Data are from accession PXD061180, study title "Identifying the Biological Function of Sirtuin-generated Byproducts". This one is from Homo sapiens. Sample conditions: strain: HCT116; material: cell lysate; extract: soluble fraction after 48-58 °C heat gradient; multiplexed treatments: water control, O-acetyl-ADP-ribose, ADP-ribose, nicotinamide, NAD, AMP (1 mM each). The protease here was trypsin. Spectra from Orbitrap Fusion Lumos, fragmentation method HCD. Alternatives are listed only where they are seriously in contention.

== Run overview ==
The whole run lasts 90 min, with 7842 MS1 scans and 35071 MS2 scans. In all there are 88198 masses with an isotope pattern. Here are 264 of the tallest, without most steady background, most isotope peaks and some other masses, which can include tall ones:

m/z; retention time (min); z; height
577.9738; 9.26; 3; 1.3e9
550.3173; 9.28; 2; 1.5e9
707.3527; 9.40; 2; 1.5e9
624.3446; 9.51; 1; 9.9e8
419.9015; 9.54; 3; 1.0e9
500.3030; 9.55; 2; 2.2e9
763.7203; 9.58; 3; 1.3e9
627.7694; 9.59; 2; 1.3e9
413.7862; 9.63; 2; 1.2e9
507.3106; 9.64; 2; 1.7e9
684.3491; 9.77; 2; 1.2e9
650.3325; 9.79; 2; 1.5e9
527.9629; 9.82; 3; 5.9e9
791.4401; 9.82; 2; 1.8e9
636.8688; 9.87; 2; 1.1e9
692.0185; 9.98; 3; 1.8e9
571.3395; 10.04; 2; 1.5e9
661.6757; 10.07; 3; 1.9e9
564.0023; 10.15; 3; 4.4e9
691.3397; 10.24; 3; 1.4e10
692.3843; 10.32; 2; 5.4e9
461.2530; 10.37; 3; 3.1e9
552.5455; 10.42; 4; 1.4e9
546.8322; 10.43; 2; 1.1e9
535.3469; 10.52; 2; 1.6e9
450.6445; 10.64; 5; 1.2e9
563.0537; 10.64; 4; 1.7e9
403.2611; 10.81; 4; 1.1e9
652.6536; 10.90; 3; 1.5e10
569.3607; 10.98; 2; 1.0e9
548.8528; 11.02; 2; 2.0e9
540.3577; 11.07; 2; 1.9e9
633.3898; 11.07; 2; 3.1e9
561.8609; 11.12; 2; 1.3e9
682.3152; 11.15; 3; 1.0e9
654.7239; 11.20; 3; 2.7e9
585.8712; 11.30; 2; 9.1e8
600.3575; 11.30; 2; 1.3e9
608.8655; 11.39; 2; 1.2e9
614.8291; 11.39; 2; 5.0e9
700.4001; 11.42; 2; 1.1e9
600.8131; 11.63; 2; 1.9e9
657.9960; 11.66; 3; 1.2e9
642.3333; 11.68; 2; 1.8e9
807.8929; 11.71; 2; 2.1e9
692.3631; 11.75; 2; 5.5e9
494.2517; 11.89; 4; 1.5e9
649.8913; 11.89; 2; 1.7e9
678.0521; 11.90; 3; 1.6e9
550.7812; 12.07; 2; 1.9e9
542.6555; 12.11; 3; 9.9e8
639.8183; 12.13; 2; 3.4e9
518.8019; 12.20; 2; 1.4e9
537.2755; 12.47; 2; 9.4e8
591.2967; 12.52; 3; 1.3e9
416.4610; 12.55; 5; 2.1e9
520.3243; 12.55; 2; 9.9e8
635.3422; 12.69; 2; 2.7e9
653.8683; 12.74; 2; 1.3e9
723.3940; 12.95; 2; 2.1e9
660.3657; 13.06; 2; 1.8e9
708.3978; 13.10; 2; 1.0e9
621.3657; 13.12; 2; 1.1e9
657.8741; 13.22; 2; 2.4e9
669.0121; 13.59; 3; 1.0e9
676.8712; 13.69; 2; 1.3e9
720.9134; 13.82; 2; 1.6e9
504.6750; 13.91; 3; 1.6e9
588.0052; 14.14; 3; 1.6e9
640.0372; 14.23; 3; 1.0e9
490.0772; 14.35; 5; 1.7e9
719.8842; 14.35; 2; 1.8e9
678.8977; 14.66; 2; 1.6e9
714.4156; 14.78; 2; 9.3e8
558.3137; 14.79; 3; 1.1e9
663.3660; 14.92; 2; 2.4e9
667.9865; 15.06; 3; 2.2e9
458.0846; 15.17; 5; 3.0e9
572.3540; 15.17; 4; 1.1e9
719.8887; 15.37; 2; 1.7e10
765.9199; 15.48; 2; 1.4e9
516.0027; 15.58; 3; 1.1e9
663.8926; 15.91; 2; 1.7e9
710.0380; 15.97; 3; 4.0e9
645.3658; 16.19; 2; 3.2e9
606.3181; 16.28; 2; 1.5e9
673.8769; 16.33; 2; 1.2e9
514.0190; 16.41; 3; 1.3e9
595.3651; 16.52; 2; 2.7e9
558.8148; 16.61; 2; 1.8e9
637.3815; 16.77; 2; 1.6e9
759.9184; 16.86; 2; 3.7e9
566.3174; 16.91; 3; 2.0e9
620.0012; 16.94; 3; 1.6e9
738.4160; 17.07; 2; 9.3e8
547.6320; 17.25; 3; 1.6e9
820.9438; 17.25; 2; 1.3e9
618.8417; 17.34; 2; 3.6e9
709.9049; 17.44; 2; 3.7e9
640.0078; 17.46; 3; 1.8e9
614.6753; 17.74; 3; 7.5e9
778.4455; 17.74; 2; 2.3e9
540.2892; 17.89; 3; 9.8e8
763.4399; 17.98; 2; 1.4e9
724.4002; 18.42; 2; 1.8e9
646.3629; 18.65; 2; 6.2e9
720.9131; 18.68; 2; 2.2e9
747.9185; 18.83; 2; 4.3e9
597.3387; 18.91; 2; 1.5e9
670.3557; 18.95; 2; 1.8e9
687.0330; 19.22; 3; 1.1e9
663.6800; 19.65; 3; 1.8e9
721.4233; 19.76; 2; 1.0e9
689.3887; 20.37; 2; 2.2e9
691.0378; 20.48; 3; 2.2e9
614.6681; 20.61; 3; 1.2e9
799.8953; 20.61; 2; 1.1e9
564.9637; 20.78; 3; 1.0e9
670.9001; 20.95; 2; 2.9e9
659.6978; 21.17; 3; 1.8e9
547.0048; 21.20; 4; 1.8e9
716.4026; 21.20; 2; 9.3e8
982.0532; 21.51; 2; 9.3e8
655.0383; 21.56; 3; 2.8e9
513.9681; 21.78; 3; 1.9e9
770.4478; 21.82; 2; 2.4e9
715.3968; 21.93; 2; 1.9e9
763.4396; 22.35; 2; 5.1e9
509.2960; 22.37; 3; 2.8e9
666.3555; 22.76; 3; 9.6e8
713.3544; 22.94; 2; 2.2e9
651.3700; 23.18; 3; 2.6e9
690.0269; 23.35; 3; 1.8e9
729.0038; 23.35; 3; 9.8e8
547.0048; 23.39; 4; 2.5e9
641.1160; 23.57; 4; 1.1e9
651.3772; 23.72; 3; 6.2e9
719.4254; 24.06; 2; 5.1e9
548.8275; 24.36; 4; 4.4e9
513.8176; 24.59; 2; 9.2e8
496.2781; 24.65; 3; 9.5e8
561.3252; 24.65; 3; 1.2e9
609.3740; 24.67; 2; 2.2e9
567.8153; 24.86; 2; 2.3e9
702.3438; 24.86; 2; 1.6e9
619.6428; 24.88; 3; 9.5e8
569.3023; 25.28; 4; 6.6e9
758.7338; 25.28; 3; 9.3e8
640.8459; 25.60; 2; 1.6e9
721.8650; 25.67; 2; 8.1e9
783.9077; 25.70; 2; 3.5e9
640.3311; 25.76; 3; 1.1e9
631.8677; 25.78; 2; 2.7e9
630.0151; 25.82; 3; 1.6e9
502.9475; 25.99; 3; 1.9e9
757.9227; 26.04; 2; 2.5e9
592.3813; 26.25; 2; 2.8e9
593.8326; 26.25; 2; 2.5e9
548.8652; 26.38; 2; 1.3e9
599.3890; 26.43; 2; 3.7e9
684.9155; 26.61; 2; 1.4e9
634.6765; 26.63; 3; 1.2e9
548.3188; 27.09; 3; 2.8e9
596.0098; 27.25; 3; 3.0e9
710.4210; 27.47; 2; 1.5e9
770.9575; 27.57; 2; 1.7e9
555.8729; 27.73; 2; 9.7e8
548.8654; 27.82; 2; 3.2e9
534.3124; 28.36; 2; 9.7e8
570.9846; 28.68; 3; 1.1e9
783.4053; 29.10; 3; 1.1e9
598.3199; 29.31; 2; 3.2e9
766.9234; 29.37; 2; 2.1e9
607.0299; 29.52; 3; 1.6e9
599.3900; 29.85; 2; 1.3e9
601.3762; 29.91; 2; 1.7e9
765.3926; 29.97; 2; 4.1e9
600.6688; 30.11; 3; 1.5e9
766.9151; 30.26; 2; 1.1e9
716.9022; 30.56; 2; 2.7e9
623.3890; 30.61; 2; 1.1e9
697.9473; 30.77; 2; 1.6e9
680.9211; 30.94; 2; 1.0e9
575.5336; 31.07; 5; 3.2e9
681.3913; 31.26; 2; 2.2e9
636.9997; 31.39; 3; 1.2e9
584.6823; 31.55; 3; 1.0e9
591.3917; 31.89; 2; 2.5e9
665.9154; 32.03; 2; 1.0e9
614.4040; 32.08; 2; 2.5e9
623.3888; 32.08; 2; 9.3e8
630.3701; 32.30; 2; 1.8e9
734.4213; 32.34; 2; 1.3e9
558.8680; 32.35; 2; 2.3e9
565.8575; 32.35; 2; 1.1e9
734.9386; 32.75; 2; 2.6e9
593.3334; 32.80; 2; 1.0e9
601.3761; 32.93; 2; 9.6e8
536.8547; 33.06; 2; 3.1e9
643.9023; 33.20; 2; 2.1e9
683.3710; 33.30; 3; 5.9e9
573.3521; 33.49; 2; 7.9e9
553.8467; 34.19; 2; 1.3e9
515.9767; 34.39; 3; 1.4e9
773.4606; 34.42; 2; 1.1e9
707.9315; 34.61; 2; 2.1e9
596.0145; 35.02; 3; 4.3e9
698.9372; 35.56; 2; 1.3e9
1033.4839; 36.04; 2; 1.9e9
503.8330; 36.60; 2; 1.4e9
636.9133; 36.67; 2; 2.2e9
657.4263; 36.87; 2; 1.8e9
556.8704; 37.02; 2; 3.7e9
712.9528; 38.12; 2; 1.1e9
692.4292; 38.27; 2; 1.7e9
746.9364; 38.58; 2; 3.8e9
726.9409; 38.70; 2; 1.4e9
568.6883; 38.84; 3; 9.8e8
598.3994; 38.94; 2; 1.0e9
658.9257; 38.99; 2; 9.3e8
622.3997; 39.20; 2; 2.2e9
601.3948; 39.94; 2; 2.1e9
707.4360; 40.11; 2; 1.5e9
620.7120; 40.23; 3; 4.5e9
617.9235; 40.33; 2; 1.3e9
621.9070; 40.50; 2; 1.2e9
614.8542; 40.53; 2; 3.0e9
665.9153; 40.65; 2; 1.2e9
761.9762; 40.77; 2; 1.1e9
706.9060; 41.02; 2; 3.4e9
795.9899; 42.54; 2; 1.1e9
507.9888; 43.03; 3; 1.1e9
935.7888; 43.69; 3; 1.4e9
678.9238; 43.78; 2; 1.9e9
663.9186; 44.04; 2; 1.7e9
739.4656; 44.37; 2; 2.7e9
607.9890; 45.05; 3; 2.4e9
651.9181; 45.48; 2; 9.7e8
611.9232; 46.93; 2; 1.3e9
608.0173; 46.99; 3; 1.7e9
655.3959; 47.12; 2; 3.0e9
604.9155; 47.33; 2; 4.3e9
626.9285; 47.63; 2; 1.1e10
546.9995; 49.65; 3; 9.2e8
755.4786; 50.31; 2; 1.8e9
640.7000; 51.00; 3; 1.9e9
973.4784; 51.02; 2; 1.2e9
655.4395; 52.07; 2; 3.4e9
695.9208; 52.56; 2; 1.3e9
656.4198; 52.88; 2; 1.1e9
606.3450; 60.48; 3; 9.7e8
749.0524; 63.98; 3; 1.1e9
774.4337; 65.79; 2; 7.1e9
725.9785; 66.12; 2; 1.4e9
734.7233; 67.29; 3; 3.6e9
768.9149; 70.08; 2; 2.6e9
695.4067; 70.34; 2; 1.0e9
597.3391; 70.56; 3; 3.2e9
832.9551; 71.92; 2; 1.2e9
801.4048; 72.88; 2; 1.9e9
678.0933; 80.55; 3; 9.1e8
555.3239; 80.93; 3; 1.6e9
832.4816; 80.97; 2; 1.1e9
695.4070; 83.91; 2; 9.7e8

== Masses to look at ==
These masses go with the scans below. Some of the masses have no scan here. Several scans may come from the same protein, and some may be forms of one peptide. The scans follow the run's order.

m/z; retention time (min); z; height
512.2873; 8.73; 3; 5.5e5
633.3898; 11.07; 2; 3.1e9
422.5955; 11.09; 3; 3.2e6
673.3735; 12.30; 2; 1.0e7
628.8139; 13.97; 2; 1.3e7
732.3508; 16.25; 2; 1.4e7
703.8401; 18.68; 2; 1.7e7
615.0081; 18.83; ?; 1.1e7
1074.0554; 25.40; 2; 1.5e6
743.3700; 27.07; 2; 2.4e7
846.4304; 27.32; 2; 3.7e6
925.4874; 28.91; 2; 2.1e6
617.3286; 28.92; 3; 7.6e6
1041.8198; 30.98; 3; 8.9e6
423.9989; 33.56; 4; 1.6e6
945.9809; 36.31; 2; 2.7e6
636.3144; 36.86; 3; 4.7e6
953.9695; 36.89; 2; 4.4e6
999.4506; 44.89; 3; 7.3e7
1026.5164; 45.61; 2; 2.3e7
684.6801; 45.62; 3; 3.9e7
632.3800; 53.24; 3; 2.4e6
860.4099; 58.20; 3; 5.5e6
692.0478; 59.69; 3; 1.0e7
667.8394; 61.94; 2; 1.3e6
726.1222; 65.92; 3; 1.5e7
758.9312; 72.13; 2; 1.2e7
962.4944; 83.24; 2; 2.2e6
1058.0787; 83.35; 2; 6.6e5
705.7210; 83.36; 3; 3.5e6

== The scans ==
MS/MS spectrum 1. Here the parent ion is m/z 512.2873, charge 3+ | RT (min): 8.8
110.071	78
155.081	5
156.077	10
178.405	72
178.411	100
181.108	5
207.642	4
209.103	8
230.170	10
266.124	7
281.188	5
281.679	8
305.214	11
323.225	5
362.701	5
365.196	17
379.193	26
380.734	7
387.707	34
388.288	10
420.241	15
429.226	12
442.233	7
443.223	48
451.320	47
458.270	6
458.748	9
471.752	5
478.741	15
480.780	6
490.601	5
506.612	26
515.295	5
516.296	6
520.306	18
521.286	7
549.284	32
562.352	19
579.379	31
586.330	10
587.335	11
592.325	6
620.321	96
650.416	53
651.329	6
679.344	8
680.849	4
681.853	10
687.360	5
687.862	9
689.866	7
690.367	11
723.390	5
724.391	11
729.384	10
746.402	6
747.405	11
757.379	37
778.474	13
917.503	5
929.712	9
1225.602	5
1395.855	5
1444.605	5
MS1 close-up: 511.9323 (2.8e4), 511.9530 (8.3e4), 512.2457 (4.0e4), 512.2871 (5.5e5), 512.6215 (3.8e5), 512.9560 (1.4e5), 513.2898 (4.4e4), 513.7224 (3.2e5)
Marked peaks: 110.071: H immonium, 181.108: int(AH-CO), 209.103: int(AH), 266.124: int(HQ), 281.679: y2-NH3 2+, 305.214: tag ion, 379.193: b4 2+, 420.241: b1, 443.223: b5 2+, 451.320: y1, 458.270: y5 2+, 478.741: b6 2+, 506.612: prec-NH3 3+, 521.286: a2, 549.284: b2, 562.352: y2-NH3, 579.379: y2, 592.325: a3, 620.321: b3, 650.416: y3, 729.384: a4, 757.379: b4, 778.474: y4
Putative IDs:
  (+304.21)-DEAHQAQK(+304.21) [almost certain, 99%]

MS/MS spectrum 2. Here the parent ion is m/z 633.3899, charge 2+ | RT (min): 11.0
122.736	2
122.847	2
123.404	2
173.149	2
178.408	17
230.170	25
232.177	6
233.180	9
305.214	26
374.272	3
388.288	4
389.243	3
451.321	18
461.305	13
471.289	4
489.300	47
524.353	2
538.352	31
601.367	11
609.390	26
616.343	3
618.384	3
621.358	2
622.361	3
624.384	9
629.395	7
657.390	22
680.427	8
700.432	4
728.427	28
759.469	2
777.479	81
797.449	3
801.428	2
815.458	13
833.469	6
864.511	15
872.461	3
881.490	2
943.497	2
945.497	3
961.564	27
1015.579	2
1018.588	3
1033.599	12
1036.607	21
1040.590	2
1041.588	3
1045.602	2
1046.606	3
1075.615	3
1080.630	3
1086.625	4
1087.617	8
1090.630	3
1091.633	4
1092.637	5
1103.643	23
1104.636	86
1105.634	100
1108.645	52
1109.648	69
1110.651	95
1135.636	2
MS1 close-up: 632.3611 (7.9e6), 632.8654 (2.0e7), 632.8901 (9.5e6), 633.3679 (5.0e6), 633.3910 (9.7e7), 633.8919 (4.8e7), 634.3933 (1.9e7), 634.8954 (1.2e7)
Marked peaks: 305.214: tag ion, 374.272: a1, 389.243: y5 2+, 451.321: y1, 461.305: a2, 471.289: b2-H2O, 489.300: b2, 538.352: y2, 609.390: y3, 624.384: prec-H2O 2+, 629.395: a4, 657.390: b4, 680.427: y4, 700.432: a5, 728.427: b5, 759.469: y5-H2O, 777.479: y5, 797.449: b6-H2O, 815.458: b6, 864.511: y6
Putative IDs:
  (+304.21)-PSPAASK(+304.21) [almost certain, 99%]

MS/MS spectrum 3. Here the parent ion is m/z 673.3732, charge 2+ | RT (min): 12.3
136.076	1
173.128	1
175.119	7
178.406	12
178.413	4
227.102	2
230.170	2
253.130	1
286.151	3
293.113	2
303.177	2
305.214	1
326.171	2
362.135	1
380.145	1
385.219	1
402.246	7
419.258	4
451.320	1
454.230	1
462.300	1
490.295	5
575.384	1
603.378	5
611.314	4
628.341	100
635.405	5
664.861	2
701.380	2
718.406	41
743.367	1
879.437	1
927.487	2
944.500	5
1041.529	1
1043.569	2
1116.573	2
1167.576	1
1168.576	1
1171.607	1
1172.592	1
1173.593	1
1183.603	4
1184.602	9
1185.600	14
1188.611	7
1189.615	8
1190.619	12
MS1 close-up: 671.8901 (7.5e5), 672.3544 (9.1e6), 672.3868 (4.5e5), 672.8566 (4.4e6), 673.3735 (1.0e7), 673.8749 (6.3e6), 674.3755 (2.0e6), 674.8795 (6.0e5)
Marked peaks: 175.119: y1, 227.102: int(PE), 286.151: y2-NH3, 303.177: y2, 305.214: tag ion, 326.171: int(IDP), 385.219: y3-NH3, 402.246: y3, 419.258: b1, 454.230: int(PEVQ), 462.300: a2, 490.295: b2, 575.384: a3, 603.378: b3, 611.314: y5-NH3, 628.341: y5, 664.861: prec-NH3 2+, 701.380: b4-NH3, 718.406: b4, 743.367: y6, 927.487: y8, 944.500: b6, 1043.569: b7
Putative IDs:
  (+304.21)-NAIDPEVQR [almost certain, 99%]

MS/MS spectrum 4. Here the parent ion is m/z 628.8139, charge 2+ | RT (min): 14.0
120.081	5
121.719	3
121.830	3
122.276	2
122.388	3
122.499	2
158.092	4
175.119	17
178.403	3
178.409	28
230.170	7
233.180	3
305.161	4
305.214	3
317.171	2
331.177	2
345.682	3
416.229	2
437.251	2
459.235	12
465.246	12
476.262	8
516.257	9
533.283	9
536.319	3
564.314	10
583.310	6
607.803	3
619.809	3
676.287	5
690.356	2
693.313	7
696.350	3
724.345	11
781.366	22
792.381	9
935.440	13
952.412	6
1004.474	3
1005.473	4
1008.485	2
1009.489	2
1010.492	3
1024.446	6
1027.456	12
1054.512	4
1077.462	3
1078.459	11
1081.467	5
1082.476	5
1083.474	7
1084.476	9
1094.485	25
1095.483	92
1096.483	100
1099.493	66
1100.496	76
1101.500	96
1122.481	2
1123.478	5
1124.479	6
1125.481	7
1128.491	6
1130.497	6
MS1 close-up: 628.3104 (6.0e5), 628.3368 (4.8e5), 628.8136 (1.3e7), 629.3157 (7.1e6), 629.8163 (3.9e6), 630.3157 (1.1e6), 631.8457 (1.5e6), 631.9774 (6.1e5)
Marked peaks: 120.081: F immonium, 158.092: y1-NH3, 175.119: y1, 305.161: y2-NH3, 305.214: tag ion, 437.251: a1, 459.235: y4-NH3, 465.246: b1, 476.262: y4, 516.257: y5-NH3, 533.283: y5, 536.319: a2, 564.314: b2, 619.809: prec-H2O 2+, 676.287: y6-NH3, 693.313: y6, 696.350: a3, 724.345: b3, 781.366: b4, 792.381: y7, 935.440: b6
Putative IDs:
  (+304.21)-C(+57.02)VC(+57.02)GPGFR [almost certain, 99%]

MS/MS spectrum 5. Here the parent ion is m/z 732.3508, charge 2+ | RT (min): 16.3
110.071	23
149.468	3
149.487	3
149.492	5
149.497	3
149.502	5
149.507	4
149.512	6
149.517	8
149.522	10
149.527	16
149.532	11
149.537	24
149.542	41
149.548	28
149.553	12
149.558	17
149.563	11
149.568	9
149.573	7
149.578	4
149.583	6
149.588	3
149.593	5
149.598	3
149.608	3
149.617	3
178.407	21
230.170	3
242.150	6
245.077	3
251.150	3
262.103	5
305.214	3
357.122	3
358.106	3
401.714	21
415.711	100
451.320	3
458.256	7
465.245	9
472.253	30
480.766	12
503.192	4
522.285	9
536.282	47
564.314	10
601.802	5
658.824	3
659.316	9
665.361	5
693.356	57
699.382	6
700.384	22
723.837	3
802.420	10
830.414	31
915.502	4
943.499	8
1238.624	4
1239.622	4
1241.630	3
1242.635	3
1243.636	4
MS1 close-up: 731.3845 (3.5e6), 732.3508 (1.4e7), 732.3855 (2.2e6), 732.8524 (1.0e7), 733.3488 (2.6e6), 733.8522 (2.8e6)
Marked peaks: 110.071: H immonium, 242.150: int(LQ), 245.077: y2-NH3, 251.150: int(HL), 262.103: y2, 305.214: tag ion, 415.711: b4 2+, 465.245: b1, 472.253: b5 2+, 503.192: y4-H2O, 536.282: b6 2+, 564.314: b2, 601.802: b7 2+, 658.824: b8 2+, 665.361: a3, 693.356: b3, 723.837: prec-NH3 2+, 802.420: a4, 830.414: b4, 915.502: a5, 943.499: b5
Putative IDs:
  (+304.21)-C(+57.02)VEHLQMNE [almost certain, 99%]

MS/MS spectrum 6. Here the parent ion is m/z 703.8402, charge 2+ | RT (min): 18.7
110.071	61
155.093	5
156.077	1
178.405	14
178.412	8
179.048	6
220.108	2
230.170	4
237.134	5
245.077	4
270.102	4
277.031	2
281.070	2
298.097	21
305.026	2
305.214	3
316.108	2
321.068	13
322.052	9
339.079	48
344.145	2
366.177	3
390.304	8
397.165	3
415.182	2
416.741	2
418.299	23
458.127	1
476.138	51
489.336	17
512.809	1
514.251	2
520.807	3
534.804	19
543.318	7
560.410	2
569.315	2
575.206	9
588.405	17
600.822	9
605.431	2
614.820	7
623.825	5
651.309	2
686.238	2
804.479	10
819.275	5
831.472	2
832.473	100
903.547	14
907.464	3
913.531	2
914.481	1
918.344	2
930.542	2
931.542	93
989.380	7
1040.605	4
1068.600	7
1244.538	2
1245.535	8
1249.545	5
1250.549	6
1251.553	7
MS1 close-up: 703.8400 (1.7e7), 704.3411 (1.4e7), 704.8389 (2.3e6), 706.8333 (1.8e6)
Marked peaks: 110.071: H immonium, 179.048: y1, 237.134: int(VH), 245.077: int(DE), 270.102: int(HC(+57.02)-CO), 298.097: int(HC(+57.02)), 305.214: tag ion, 321.068: y2-H2O, 339.079: y2, 344.145: int(VDE), 366.177: int(EVH), 390.304: a1, 397.165: int(VHC(+57.02)), 415.182: int(AVDE), 418.299: b1, 458.127: y3-H2O, 476.138: y3, 489.336: b2, 534.804: b7 2+, 560.410: a3, 575.206: y4, 588.405: b3, 614.820: b8 2+, 686.238: y5-H2O, 804.479: a5, 819.275: y6, 832.473: b5, 903.547: a6, 913.531: b6-H2O, 918.344: y7, 931.542: b6, 989.380: y8, 1040.605: a7, 1068.600: b7
Putative IDs:
  (+304.21)-IAVDEVHC(+57.02)C(+57.02) [almost certain, 99%]

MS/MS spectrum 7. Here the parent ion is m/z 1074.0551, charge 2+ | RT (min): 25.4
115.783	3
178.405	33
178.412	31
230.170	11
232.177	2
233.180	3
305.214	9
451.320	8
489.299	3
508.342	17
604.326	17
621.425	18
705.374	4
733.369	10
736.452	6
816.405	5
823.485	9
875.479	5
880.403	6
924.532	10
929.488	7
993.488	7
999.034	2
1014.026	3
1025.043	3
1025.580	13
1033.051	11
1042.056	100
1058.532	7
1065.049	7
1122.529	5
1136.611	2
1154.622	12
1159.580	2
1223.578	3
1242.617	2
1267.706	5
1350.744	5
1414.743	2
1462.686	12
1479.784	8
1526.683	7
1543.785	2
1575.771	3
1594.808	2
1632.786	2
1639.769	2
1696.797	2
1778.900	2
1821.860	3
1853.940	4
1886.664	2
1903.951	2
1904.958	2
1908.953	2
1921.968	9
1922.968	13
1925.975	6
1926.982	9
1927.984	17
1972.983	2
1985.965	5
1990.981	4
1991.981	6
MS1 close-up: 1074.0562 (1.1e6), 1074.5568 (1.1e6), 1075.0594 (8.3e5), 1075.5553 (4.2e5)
Marked peaks: 305.214: tag ion, 451.320: y1, 489.299: b2, 508.342: y2, 604.326: b3, 621.425: y3, 705.374: a4, 733.369: b4, 736.452: y4, 816.405: b5-CH4SO, 823.485: y5, 880.403: b5, 924.532: y6, 929.488: b6-CH4SO, 993.488: b6, 1025.580: y7, 1042.056: prec-CH4SO 2+, 1058.532: b7-CH4SO, 1065.049: prec-H2O 2+, 1122.529: b7, 1136.611: y8-H2O, 1154.622: y8, 1159.580: b8-CH4SO, 1223.578: b8, 1267.706: y9, 1350.744: y10-CH4SO, 1414.743: y10, 1462.686: b11-CH4SO, 1479.784: y11-CH4SO, 1526.683: b11, 1543.785: y11, 1575.771: b12-CH4SO, 1594.808: y12-CH4SO, 1632.786: b13-CH4SO, 1639.769: b12, 1696.797: b13
Putative IDs:
  (+304.21)-PSDEM(+15.99)IETTSDLGK(+304.21) [almost certain, 99%]

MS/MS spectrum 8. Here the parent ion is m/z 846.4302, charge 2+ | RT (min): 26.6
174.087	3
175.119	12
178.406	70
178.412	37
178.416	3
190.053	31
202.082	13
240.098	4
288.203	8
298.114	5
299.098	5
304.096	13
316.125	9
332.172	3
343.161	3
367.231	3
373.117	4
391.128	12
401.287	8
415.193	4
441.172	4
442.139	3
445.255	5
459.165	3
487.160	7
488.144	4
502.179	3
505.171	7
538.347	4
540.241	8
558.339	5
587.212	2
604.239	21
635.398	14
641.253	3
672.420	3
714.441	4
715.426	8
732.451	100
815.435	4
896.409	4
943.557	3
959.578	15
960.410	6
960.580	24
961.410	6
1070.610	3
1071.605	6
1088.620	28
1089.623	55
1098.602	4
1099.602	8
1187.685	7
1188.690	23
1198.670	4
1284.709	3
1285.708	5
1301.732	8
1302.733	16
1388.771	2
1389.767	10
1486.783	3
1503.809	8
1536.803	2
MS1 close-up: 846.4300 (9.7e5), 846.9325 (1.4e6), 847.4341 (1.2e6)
Marked peaks: 174.087: int(NS-CO), 175.119: y1, 190.053: b1, 202.082: int(NS), 240.098: b2-CH4SO, 288.203: y2, 298.114: int(NSN-H2O), 304.096: b2, 316.125: int(NSN), 332.172: int(PPH), 343.161: int(NVE), 373.117: b3-H2O, 391.128: b3, 401.287: y3, 415.193: int(NSNV), 441.172: b4-CH4SO, 445.255: int(LPPH), 487.160: b4-H2O, 488.144: b4-NH3, 505.171: b4, 538.347: y4, 540.241: b5-CH4SO, 558.339: int(PPHII), 587.212: b5-NH3, 604.239: b5, 635.398: y5, 715.426: y6-NH3, 732.451: y6, 896.409: b8-CH4SO, 959.578: y8, 960.410: b8, 961.410: b8 M+1, 1070.610: y9-H2O, 1088.620: y9, 1187.685: y10, 1284.709: y11-NH3, 1285.708: y11-NH3 M+1, 1301.732: y11, 1388.771: y12
Putative IDs:
  (+42.01)-M(+15.99)NSNVENLPPHIIR [almost certain, 99%]

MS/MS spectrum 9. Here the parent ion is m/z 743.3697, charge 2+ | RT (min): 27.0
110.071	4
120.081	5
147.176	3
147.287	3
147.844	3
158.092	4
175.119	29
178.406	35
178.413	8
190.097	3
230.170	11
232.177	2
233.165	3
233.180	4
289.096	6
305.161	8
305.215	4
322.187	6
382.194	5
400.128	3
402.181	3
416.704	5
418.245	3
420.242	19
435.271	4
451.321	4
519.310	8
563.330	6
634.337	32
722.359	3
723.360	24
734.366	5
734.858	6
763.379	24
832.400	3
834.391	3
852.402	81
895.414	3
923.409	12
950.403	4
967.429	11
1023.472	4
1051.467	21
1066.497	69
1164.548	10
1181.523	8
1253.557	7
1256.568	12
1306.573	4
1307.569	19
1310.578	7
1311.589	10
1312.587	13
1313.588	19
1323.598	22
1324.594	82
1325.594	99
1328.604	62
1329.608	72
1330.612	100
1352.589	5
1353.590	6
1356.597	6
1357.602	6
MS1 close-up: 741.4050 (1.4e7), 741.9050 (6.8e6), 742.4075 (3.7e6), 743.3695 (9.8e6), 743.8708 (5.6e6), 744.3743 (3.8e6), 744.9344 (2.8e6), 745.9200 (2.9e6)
Marked peaks: 120.081: F immonium, 158.092: y1-NH3, 175.119: y1, 305.161: y2-NH3, 305.215: tag ion, 322.187: y2, 402.181: int(C(+57.02)QL), 418.245: y3-NH3, 420.242: b1, 435.271: y3, 519.310: b2, 563.330: y4, 634.337: b3, 723.360: y5, 734.366: prec-H2O 2+, 734.858: prec-NH3 2+, 763.379: b4, 834.391: y6-H2O, 852.402: y6, 895.414: a5, 923.409: b5, 950.403: y7-NH3, 967.429: y7, 1023.472: a6, 1051.467: b6, 1066.497: y8, 1164.548: b7
Putative IDs:
  (+304.21)-DVDEC(+57.02)QLFR [almost certain, 99%]

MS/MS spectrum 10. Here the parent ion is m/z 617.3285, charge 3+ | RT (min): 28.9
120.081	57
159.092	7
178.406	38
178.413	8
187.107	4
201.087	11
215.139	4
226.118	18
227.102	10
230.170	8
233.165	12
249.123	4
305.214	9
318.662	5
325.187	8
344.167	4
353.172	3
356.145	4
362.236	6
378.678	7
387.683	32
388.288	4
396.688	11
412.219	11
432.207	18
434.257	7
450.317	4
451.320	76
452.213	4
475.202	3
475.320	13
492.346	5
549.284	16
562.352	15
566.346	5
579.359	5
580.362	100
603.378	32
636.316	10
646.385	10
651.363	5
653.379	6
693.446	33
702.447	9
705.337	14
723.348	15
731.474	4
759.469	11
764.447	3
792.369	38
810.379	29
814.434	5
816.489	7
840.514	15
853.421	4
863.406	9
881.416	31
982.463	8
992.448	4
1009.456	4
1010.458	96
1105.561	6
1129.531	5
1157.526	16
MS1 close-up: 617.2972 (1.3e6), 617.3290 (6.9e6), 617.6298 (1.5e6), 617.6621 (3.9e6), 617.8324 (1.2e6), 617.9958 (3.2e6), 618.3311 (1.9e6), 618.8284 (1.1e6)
Marked peaks: 120.081: F immonium, 201.087: int(AE), 305.214: tag ion, 434.257: b1, 451.320: y1, 549.284: b2, 562.352: y2-H2O, 580.362: y2, 636.316: b3, 693.446: y3, 705.337: b4-H2O, 723.348: b4, 792.369: b5-H2O, 810.379: b5, 840.514: y4, 853.421: a6, 863.406: b6-H2O, 881.416: b6, 982.463: a7, 992.448: b7-H2O, 1010.458: b7, 1129.531: a8, 1157.526: b8
Putative IDs:
  (+304.21)-EDSSSAEFLEK(+304.21) [almost certain, 99%]

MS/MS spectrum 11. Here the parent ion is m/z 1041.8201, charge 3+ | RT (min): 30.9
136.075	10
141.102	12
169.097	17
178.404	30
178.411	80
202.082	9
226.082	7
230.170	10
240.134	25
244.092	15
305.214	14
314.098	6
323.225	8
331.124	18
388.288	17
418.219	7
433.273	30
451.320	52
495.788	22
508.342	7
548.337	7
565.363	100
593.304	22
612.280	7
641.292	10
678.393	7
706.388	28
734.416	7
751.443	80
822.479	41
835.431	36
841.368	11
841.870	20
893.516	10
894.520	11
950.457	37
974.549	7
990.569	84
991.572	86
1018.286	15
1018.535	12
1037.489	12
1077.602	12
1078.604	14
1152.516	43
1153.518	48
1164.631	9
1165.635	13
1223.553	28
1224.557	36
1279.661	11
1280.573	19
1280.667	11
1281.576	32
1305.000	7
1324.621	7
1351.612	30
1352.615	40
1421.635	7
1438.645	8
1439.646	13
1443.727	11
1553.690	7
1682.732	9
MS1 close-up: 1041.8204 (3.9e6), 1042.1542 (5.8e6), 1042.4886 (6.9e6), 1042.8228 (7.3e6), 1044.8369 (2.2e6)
Marked peaks: 136.075: Y immonium, 141.102: int(PA-CO), 169.097: int(PA), 202.082: int(SN), 226.082: int(NE-H2O), 240.134: int(PAA), 244.092: int(NE), 305.214: tag ion, 331.124: int(SNE), 433.273: b1, 451.320: y1, 495.788: y6 2+, 548.337: y2-NH3, 565.363: y2, 593.304: b2, 678.393: a3, 706.388: b3, 734.416: y3-NH3, 751.443: y3, 822.479: y4, 835.431: b4, 893.516: y5, 894.520: y5 M+1, 950.457: b5, 990.569: y6, 991.572: y6 M+1, 1037.489: b6, 1077.602: y7, 1078.604: y7 M+1, 1152.516: b7, 1153.518: b7 M+1, 1164.631: y8, 1223.553: b8, 1224.557: b8 M+1, 1279.661: y9, 1280.573: b9, 1280.667: y9 M+1, 1351.612: b10, 1352.615: b10 M+1, 1438.645: b11, 1439.646: b11 M+1
Putative IDs:
  (+304.21)-QC(+57.02)LEDSDAGASNEYDSSPAAWNK(+304.21) [almost certain, 99%]

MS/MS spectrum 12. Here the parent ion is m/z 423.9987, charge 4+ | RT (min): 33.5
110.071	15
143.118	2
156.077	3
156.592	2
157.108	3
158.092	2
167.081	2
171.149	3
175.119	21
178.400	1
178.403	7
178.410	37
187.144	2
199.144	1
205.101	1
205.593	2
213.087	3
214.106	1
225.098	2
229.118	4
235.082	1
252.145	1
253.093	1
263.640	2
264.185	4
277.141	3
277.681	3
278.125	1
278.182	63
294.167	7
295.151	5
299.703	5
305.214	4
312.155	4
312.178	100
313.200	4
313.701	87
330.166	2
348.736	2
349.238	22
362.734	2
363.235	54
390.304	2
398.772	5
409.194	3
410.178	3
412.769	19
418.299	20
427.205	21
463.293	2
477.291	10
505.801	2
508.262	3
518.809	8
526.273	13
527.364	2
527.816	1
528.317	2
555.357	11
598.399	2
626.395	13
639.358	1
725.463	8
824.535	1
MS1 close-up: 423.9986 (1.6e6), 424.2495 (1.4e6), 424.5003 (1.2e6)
Marked peaks: 110.071: H immonium, 156.592: y2 2+, 157.108: y1-H2O, 158.092: y1-NH3, 171.149: int(VV-CO), 175.119: y1, 199.144: int(VV), 205.593: y3-NH3 2+, 214.106: y3 2+, 225.098: int(N(+0.98)H-CO), 229.118: int(VE), 253.093: int(N(+0.98)H), 263.640: y4 2+, 278.182: b2 2+, 294.167: y2-H2O, 295.151: y2-NH3, 305.214: tag ion, 312.155: int(VET-H2O), 312.178: y2, 313.701: b3 2+, 330.166: int(VET), 363.235: b4 2+, 390.304: a1, 409.194: y3-H2O, 410.178: y3-NH3, 412.769: b5 2+, 418.299: b1, 427.205: y3, 477.291: b6 2+, 508.262: y4-H2O, 518.809: b7-H2O 2+, 526.273: y4, 527.364: a2, 527.816: b7 2+, 555.357: b2, 598.399: a3, 626.395: b3, 639.358: y5, 725.463: b4, 824.535: b5
Putative IDs:
  (+304.21)-LHAVVETLVN(+0.98)HR [almost certain, 99%]

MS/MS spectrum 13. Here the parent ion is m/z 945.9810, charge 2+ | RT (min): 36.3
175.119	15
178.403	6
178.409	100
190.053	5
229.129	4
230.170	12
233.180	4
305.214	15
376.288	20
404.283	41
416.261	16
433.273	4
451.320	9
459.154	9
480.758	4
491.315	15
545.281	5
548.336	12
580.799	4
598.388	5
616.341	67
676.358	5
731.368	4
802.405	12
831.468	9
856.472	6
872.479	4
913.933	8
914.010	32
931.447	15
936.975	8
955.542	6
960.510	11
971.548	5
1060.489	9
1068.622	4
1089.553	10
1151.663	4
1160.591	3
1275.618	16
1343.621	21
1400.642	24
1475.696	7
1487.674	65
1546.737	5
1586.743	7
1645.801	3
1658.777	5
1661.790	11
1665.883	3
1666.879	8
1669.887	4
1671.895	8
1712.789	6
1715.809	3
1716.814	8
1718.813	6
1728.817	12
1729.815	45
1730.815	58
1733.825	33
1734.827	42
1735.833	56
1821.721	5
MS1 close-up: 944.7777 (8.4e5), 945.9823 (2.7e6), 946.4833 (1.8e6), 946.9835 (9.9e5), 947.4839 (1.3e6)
Marked peaks: 175.119: y1, 229.129: y2-NH3, 305.214: tag ion, 376.288: a1, 404.283: b1, 416.261: y4, 491.315: b2, 548.336: b3, 616.341: y6, 731.368: y7, 802.405: y8, 831.468: b5, 931.447: y9, 936.975: prec-H2O 2+, 960.510: b6, 1060.489: y10, 1089.553: b7, 1160.591: b8, 1275.618: b9, 1343.621: y12, 1400.642: y13, 1475.696: b11, 1487.674: y14, 1546.737: b12, 1645.801: b13
Putative IDs:
  (+304.21)-VSGPWEEADAEAVAR [almost certain, 99%]

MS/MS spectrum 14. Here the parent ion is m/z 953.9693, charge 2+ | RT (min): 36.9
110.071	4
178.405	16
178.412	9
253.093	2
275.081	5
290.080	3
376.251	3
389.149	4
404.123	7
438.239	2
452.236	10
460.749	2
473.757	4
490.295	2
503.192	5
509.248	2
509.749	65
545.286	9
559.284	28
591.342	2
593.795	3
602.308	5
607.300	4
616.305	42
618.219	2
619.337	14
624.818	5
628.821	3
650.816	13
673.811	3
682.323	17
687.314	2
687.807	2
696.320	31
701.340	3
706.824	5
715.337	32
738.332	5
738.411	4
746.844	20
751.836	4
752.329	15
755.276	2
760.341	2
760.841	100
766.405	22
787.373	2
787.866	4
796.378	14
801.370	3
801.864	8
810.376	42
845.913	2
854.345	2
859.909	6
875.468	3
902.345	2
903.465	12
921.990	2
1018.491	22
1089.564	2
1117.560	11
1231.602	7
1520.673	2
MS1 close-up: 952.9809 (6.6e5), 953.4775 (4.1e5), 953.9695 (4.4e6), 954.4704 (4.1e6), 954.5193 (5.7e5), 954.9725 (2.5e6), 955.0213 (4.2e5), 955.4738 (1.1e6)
Marked peaks: 110.071: H immonium, 253.093: int(HD), 275.081: int(NC(+57.02)), 290.080: int(C(+57.02)E), 376.251: b1, 389.149: int(C(+57.02)EV), 404.123: int(NC(+57.02)E), 490.295: b2, 503.192: int(VNC(+57.02)E), 559.284: b7 2+, 591.342: a3, 602.308: b3-NH3, 607.300: b8-H2O 2+, 616.305: b8 2+, 619.337: b3, 687.314: b9-H2O 2+, 687.807: b9-NH3 2+, 696.320: b9 2+, 738.411: a4, 751.836: b10-H2O 2+, 752.329: b10-NH3 2+, 760.841: b10 2+, 766.405: b4, 801.370: b11-H2O 2+, 801.864: b11-NH3 2+, 810.376: b11 2+, 859.909: b12 2+, 875.468: a5, 903.465: b5, 1018.491: b6, 1089.564: a7, 1117.560: b7, 1231.602: b8, 1520.673: b10
Putative IDs:
  (+304.21)-ANEFHDVNC(+57.02)EVVAV [almost certain, 99%]

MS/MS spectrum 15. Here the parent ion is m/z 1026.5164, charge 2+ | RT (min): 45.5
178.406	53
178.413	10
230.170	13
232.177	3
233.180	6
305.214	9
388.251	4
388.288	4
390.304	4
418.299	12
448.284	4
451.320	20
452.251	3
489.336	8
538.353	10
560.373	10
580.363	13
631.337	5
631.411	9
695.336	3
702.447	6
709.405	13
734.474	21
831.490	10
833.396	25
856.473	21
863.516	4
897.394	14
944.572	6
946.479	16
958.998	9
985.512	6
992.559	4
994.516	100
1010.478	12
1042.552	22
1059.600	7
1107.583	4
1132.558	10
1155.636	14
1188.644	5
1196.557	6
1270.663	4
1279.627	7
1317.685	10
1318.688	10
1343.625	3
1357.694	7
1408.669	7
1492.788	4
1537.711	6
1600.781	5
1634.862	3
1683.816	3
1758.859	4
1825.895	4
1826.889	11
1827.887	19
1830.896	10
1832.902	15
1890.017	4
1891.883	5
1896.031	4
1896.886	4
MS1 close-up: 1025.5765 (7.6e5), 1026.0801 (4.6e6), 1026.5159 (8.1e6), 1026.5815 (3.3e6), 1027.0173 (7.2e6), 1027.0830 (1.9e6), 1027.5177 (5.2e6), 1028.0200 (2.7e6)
Marked peaks: 305.214: tag ion, 451.320: y1, 452.251: b1, 580.363: y2, 631.337: b3-CH4SO, 695.336: b3, 709.405: y3, 833.396: b5-CH4SO, 856.473: y4, 897.394: b5, 946.479: b6-CH4SO, 994.516: prec-CH4SO 2+, 1010.478: b6, 1042.552: y5, 1132.558: b7-CH4SO, 1155.636: y6, 1196.557: b7, 1270.663: y7, 1279.627: b8-CH4SO, 1343.625: b8, 1357.694: y8, 1408.669: b9-CH4SO, 1537.711: b10-CH4SO, 1600.781: y10
Putative IDs:
  (+304.21)-M(+15.99)NESDIWFEEK(+304.21) [almost certain, 99%]

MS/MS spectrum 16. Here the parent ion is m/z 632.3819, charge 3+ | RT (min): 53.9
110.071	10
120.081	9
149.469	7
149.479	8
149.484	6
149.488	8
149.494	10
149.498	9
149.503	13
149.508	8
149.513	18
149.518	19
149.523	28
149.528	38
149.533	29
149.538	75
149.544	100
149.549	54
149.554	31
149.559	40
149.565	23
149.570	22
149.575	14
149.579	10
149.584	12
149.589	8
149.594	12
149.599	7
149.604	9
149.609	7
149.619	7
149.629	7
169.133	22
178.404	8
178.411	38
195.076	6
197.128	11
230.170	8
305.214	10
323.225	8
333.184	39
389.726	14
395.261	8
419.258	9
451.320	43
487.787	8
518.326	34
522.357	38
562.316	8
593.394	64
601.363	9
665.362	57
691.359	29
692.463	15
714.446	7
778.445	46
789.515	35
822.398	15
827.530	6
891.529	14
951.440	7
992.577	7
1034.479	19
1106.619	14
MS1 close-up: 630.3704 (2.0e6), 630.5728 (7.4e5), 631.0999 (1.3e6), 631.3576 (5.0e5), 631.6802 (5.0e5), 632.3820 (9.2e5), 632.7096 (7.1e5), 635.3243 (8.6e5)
Marked peaks: 305.214: tag ion, 395.261: y5 2+, 419.258: b1, 451.320: y1, 518.326: b2, 522.357: y2, 593.394: y3, 601.363: b3-CH4SO, 665.362: b3, 692.463: y4, 714.446: b4-CH4SO, 778.445: b4, 789.515: y5, 827.530: b5-CH4SO, 891.529: b5, 992.577: b6, 1106.619: b7
Putative IDs:
  (+304.21)-NVM(+15.99)ILTNPVAAK(+304.21) [almost certain, 99%]

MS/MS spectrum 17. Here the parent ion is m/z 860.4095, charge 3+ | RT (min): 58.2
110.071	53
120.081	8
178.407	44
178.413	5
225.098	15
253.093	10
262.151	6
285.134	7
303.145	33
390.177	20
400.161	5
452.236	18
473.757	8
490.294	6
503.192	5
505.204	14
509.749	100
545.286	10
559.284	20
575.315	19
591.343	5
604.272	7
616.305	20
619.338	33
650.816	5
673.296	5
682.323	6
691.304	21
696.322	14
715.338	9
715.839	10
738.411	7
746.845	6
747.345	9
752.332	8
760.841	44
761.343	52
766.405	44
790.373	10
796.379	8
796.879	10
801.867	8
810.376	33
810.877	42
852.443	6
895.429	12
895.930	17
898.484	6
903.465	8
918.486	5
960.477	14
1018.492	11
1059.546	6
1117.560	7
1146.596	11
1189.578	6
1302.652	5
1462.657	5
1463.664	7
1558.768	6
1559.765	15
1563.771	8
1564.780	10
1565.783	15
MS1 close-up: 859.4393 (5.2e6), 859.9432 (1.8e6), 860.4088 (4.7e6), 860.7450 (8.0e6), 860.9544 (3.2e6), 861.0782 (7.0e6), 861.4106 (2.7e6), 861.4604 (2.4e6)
Relative to scan 14, the neutral mass is about 672.28 Da heavier. Recurring here: that scan's b5, b6, b7, b7 2+, b8 2+, b9 2+, b10 2+ and b11 2+.
Marked peaks: 110.071: H immonium, 120.081: F immonium, 225.098: int(SH), 253.093: int(HD), 285.134: y2-H2O, 303.145: y2, 390.177: y3, 400.161: int(FHD), 452.236: b5 2+, 490.294: b2, 503.192: int(VNC(+57.02)E), 505.204: y4, 509.749: b6 2+, 559.284: b7 2+, 591.343: a3, 604.272: y5, 616.305: b8 2+, 619.338: b3, 673.296: y6-H2O, 691.304: y6, 696.322: b9 2+, 738.411: a4, 752.332: b10-NH3 2+, 760.841: b10 2+, 761.343: b10 2+ M+1, 766.405: b4, 790.373: y7, 801.867: b11-NH3 2+, 810.376: b11 2+, 810.877: b11 2+ M+1, 895.429: b13 2+, 895.930: b13 2+ M+1, 903.465: b5, 960.477: y9, 1018.492: b6, 1059.546: y10, 1117.560: b7, 1462.657: y13, 1463.664: y13 M+1
Putative IDs:
  (+304.21)-ANEFHDVNC(+57.02)EVVAVSVDSHF [almost certain, 99%]

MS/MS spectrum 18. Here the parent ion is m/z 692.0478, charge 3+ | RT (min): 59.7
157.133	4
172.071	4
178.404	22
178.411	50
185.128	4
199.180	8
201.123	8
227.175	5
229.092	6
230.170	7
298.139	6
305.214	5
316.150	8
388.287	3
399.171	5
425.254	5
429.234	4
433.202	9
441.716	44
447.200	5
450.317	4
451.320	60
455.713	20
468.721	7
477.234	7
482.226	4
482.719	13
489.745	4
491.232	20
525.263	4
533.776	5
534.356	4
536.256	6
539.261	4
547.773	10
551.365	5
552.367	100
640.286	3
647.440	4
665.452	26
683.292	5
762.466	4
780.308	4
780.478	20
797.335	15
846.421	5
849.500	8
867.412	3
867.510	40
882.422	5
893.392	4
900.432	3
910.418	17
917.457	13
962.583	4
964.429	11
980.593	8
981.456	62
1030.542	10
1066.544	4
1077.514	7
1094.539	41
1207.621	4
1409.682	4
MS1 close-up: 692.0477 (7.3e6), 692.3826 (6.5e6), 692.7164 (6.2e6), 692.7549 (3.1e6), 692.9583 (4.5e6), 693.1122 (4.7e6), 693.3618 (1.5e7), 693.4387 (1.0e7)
Marked peaks: 157.133: int(IA-CO), 172.071: b2, 185.128: int(IA), 199.180: int(LL-CO), 201.123: int(LS), 227.175: int(LL), 229.092: b3, 298.139: int(LSD-H2O), 305.214: tag ion, 316.150: int(LSD), 399.171: b8 2+, 425.254: y5-H2O 2+, 429.234: int(LLSD), 447.200: b9-NH3 2+, 451.320: y1, 455.713: b9 2+, 482.226: b10-H2O 2+, 482.719: b10-NH3 2+, 491.232: b10 2+, 534.356: y2-H2O, 536.256: b6, 539.261: b11-NH3 2+, 547.773: b11 2+, 552.367: y2, 647.440: y3-H2O, 665.452: y3, 683.292: b7, 762.466: y4-H2O, 780.308: b8-NH3, 780.478: y4, 797.335: b8, 846.421: b9-CH4SO, 849.500: y5-H2O, 867.510: y5, 882.422: a9, 893.392: b9-NH3, 910.418: b9, 917.457: b10-CH4SO, 962.583: y6-H2O, 964.429: b10-NH3, 980.593: y6, 981.456: b10, 1030.542: b11-CH4SO, 1066.544: a11, 1077.514: b11-NH3, 1094.539: b11, 1207.621: b12, 1409.682: b14
Putative IDs:
  NGGLGHM(+15.99)NIALLSDLTK(+304.21) [almost certain, 99%]

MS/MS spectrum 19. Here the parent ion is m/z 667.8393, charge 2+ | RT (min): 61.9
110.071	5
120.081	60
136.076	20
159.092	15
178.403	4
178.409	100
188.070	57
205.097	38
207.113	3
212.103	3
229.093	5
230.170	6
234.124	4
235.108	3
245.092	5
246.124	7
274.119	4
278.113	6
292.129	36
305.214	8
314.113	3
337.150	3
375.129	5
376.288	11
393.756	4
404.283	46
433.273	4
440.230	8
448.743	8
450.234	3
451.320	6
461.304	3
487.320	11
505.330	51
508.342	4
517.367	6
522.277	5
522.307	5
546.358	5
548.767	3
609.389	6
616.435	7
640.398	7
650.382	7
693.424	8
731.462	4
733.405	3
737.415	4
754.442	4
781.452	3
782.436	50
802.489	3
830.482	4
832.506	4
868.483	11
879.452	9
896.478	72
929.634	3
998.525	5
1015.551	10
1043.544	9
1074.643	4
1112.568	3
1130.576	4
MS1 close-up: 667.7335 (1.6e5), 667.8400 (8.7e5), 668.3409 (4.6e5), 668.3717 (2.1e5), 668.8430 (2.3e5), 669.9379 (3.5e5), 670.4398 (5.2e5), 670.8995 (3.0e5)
Marked peaks: 120.081: F immonium, 136.076: Y immonium, 159.092: W immonium, 205.097: y1, 207.113: int(FS-CO), 229.093: int(NN), 235.108: int(FS), 274.119: y2-H2O, 278.113: int(YN), 292.129: y2, 305.214: tag ion, 376.288: a1, 404.283: b1, 487.320: b2-H2O, 505.330: b2, 640.398: a3, 650.382: b3-H2O, 754.442: a4, 782.436: b4, 868.483: a5, 879.452: b5-NH3, 896.478: b5, 1015.551: a6, 1043.544: b6, 1112.568: b7-H2O, 1130.576: b7
Putative IDs:
  (+304.21)-VTYNNFSW [almost certain, 99%]

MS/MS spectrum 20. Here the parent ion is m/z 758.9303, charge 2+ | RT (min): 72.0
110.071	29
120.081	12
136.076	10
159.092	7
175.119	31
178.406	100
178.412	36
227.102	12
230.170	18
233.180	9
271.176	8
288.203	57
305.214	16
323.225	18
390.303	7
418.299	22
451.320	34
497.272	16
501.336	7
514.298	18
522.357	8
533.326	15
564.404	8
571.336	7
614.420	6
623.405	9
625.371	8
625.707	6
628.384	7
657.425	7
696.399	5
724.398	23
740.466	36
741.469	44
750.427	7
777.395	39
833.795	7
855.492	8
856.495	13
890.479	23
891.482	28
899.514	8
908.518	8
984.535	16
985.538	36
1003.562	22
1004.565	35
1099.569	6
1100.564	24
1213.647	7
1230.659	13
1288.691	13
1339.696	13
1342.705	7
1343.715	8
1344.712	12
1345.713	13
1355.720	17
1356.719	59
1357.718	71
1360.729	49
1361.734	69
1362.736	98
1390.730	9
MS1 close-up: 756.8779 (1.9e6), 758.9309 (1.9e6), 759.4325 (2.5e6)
Marked peaks: 175.119: y1, 271.176: y2-NH3, 288.203: y2, 305.214: tag ion, 390.303: a1, 418.299: b1, 497.272: y4-NH3, 514.298: y4, 533.326: b2, 740.466: y6, 777.395: b4, 855.492: y7, 890.479: b5, 984.535: y8, 1003.562: b6, 1099.569: y9
Putative IDs:
  (+304.21)-LDEDIIPELR [almost certain, 99%]

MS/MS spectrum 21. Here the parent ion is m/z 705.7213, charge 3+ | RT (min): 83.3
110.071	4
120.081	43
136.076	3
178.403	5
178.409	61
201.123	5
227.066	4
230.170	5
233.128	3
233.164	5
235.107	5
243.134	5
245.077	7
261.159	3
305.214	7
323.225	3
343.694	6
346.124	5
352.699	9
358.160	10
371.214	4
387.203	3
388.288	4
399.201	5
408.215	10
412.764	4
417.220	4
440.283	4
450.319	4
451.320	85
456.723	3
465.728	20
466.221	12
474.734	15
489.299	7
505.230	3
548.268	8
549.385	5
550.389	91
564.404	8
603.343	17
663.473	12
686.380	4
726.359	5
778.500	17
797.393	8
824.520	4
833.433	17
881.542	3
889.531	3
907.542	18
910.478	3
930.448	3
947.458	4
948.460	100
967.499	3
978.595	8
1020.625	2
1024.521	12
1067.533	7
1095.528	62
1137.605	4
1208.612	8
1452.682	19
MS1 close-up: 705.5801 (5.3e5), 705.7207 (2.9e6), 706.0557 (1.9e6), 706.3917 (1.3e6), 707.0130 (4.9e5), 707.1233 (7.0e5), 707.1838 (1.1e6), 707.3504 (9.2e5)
Marked peaks: 120.081: F immonium, 227.066: int(ED-H2O), 233.164: int(FI-CO), 243.134: int(IE), 245.077: int(ED), 261.159: int(FI), 305.214: tag ion, 346.124: int(TED), 358.160: int(IED), 451.320: y1, 489.299: b2, 505.230: int(EDFI), 550.389: y2, 603.343: b3, 663.473: y3, 686.380: b4-H2O, 778.500: y4, 833.433: b5, 889.531: y5-H2O, 907.542: y5, 930.448: b6-H2O, 948.460: b6, 1020.625: y6, 1067.533: a7, 1095.528: b7, 1208.612: b8, 1452.682: b10
Putative IDs:
  (+304.21)-PSNTEDFIEDIVK(+304.21) [almost certain, 99%]

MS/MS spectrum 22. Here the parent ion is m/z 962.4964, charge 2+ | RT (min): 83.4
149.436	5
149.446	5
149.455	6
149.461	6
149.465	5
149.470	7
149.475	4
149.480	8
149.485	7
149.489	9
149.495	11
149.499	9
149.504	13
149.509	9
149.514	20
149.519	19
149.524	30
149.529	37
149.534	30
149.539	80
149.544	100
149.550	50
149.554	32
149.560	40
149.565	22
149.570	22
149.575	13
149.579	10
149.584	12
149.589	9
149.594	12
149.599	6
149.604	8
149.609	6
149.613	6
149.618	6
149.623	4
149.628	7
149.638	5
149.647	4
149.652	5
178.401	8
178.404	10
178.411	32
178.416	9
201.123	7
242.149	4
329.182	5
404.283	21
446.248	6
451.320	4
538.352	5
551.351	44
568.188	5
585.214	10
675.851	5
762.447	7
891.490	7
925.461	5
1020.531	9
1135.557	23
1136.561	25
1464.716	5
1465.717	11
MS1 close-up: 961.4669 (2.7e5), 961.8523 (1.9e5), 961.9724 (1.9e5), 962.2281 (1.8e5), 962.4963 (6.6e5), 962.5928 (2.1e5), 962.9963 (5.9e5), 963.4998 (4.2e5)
Marked peaks: 201.123: y2-H2O, 329.182: y3-H2O, 404.283: b1, 551.351: b2, 762.447: b4, 891.490: b5, 1020.531: b6, 1135.557: b7, 1136.561: b7 M+1, 1464.716: b10
Putative IDs:
  (+304.21)-VFPNEEDLTDLQVT [highly likely, 85%]
  another sequence or form [less likely, 15%]

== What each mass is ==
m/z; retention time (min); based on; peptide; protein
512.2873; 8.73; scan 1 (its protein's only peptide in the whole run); (+304.21)-DEAHQAQK(+304.21); PPP2R5C (rests on one peptide)
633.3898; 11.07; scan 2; (+304.21)-PSPAASK(+304.21); PRDX3
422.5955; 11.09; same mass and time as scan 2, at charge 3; (+304.21)-PSPAASK(+304.21); PRDX3
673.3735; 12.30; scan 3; (+304.21)-NAIDPEVQR; TES
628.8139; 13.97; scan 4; (+304.21)-C(+57.02)VC(+57.02)GPGFR; LTBP4
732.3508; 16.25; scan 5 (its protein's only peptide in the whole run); (+304.21)-C(+57.02)VEHLQMNE; PABIR2 (rests on one peptide)
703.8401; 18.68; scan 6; (+304.21)-IAVDEVHC(+57.02)C(+57.02); RECQL
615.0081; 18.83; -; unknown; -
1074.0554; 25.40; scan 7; (+304.21)-PSDEM(+15.99)IETTSDLGK(+304.21); ZMYM1
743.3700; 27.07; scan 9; (+304.21)-DVDEC(+57.02)QLFR; LTBP4
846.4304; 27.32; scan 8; (+42.01)-M(+15.99)NSNVENLPPHIIR; UBE2S
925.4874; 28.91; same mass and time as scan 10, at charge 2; (+304.21)-EDSSSAEFLEK(+304.21); SNX1
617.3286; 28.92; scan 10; (+304.21)-EDSSSAEFLEK(+304.21); SNX1
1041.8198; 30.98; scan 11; (+304.21)-QC(+57.02)LEDSDAGASNEYDSSPAAWNK(+304.21); RECQL
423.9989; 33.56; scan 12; (+304.21)-LHAVVETLVN(+0.98)HR; SNX1
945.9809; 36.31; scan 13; (+304.21)-VSGPWEEADAEAVAR; LTBP4
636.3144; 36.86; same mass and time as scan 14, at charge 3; (+304.21)-ANEFHDVNC(+57.02)EVVAV; PRDX3
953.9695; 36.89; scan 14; (+304.21)-ANEFHDVNC(+57.02)EVVAV; PRDX3
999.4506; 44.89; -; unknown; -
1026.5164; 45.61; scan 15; (+304.21)-M(+15.99)NESDIWFEEK(+304.21); SNX1
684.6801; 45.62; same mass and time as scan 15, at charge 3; (+304.21)-M(+15.99)NESDIWFEEK(+304.21); SNX1
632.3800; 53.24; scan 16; (+304.21)-NVM(+15.99)ILTNPVAAK(+304.21); TES
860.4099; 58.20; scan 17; (+304.21)-ANEFHDVNC(+57.02)EVVAVSVDSHF; PRDX3
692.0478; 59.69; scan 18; NGGLGHM(+15.99)NIALLSDLTK(+304.21); PRDX3
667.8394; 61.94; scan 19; (+304.21)-VTYNNFSW; TES
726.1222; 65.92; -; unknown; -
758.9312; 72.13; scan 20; (+304.21)-LDEDIIPELR; ZMYM1
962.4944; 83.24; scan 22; (+304.21)-VFPNEEDLTDLQVT; UBE2S
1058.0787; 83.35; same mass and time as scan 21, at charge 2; (+304.21)-PSNTEDFIEDIVK(+304.21); RECQL
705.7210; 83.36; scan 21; (+304.21)-PSNTEDFIEDIVK(+304.21); RECQL

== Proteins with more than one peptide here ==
- Scans 2, 14, 17 and 18: 4 peptides of Thioredoxin-dependent peroxide reductase, mitochondrial (PRDX3, P30048). These scans cover residues 119-138, 150-166 and 242-248 of its 256 residues.
- Scans 3, 16 and 19: 3 peptides of Testin (TES, Q9UGI8). These scans cover residues 90-101 and 366-382 of its 421 residues.
- Scans 4, 9 and 13: 3 peptides of Latent-transforming growth factor beta-binding protein 4 (LTBP4, Q8N2S1). These scans cover residues 240-254, 612-619 and 1253-1261 of its 1624 residues.
- Scans 6, 11 and 21: 3 peptides of ATP-dependent DNA helicase Q1 (RECQL, P46063). These scans cover residues 48-70, 216-224 and 294-306 of its 649 residues.
- Scans 7 and 20: 2 peptides of Zinc finger MYM-type protein 1 (ZMYM1, Q5SVZ6). These scans cover residues 285-298 and 1019-1028 of its 1142 residues.
- Scans 8 and 22: 2 peptides of Ubiquitin-conjugating enzyme E2 S (UBE2S, Q16763). These scans cover residues 1-14 and 33-46 of its 222 residues.
- Scans 10, 12 and 15: 3 peptides of Sorting nexin-1 (SNX1, Q13596). These scans cover residues 227-237, 302-312 and 326-337 of its 522 residues.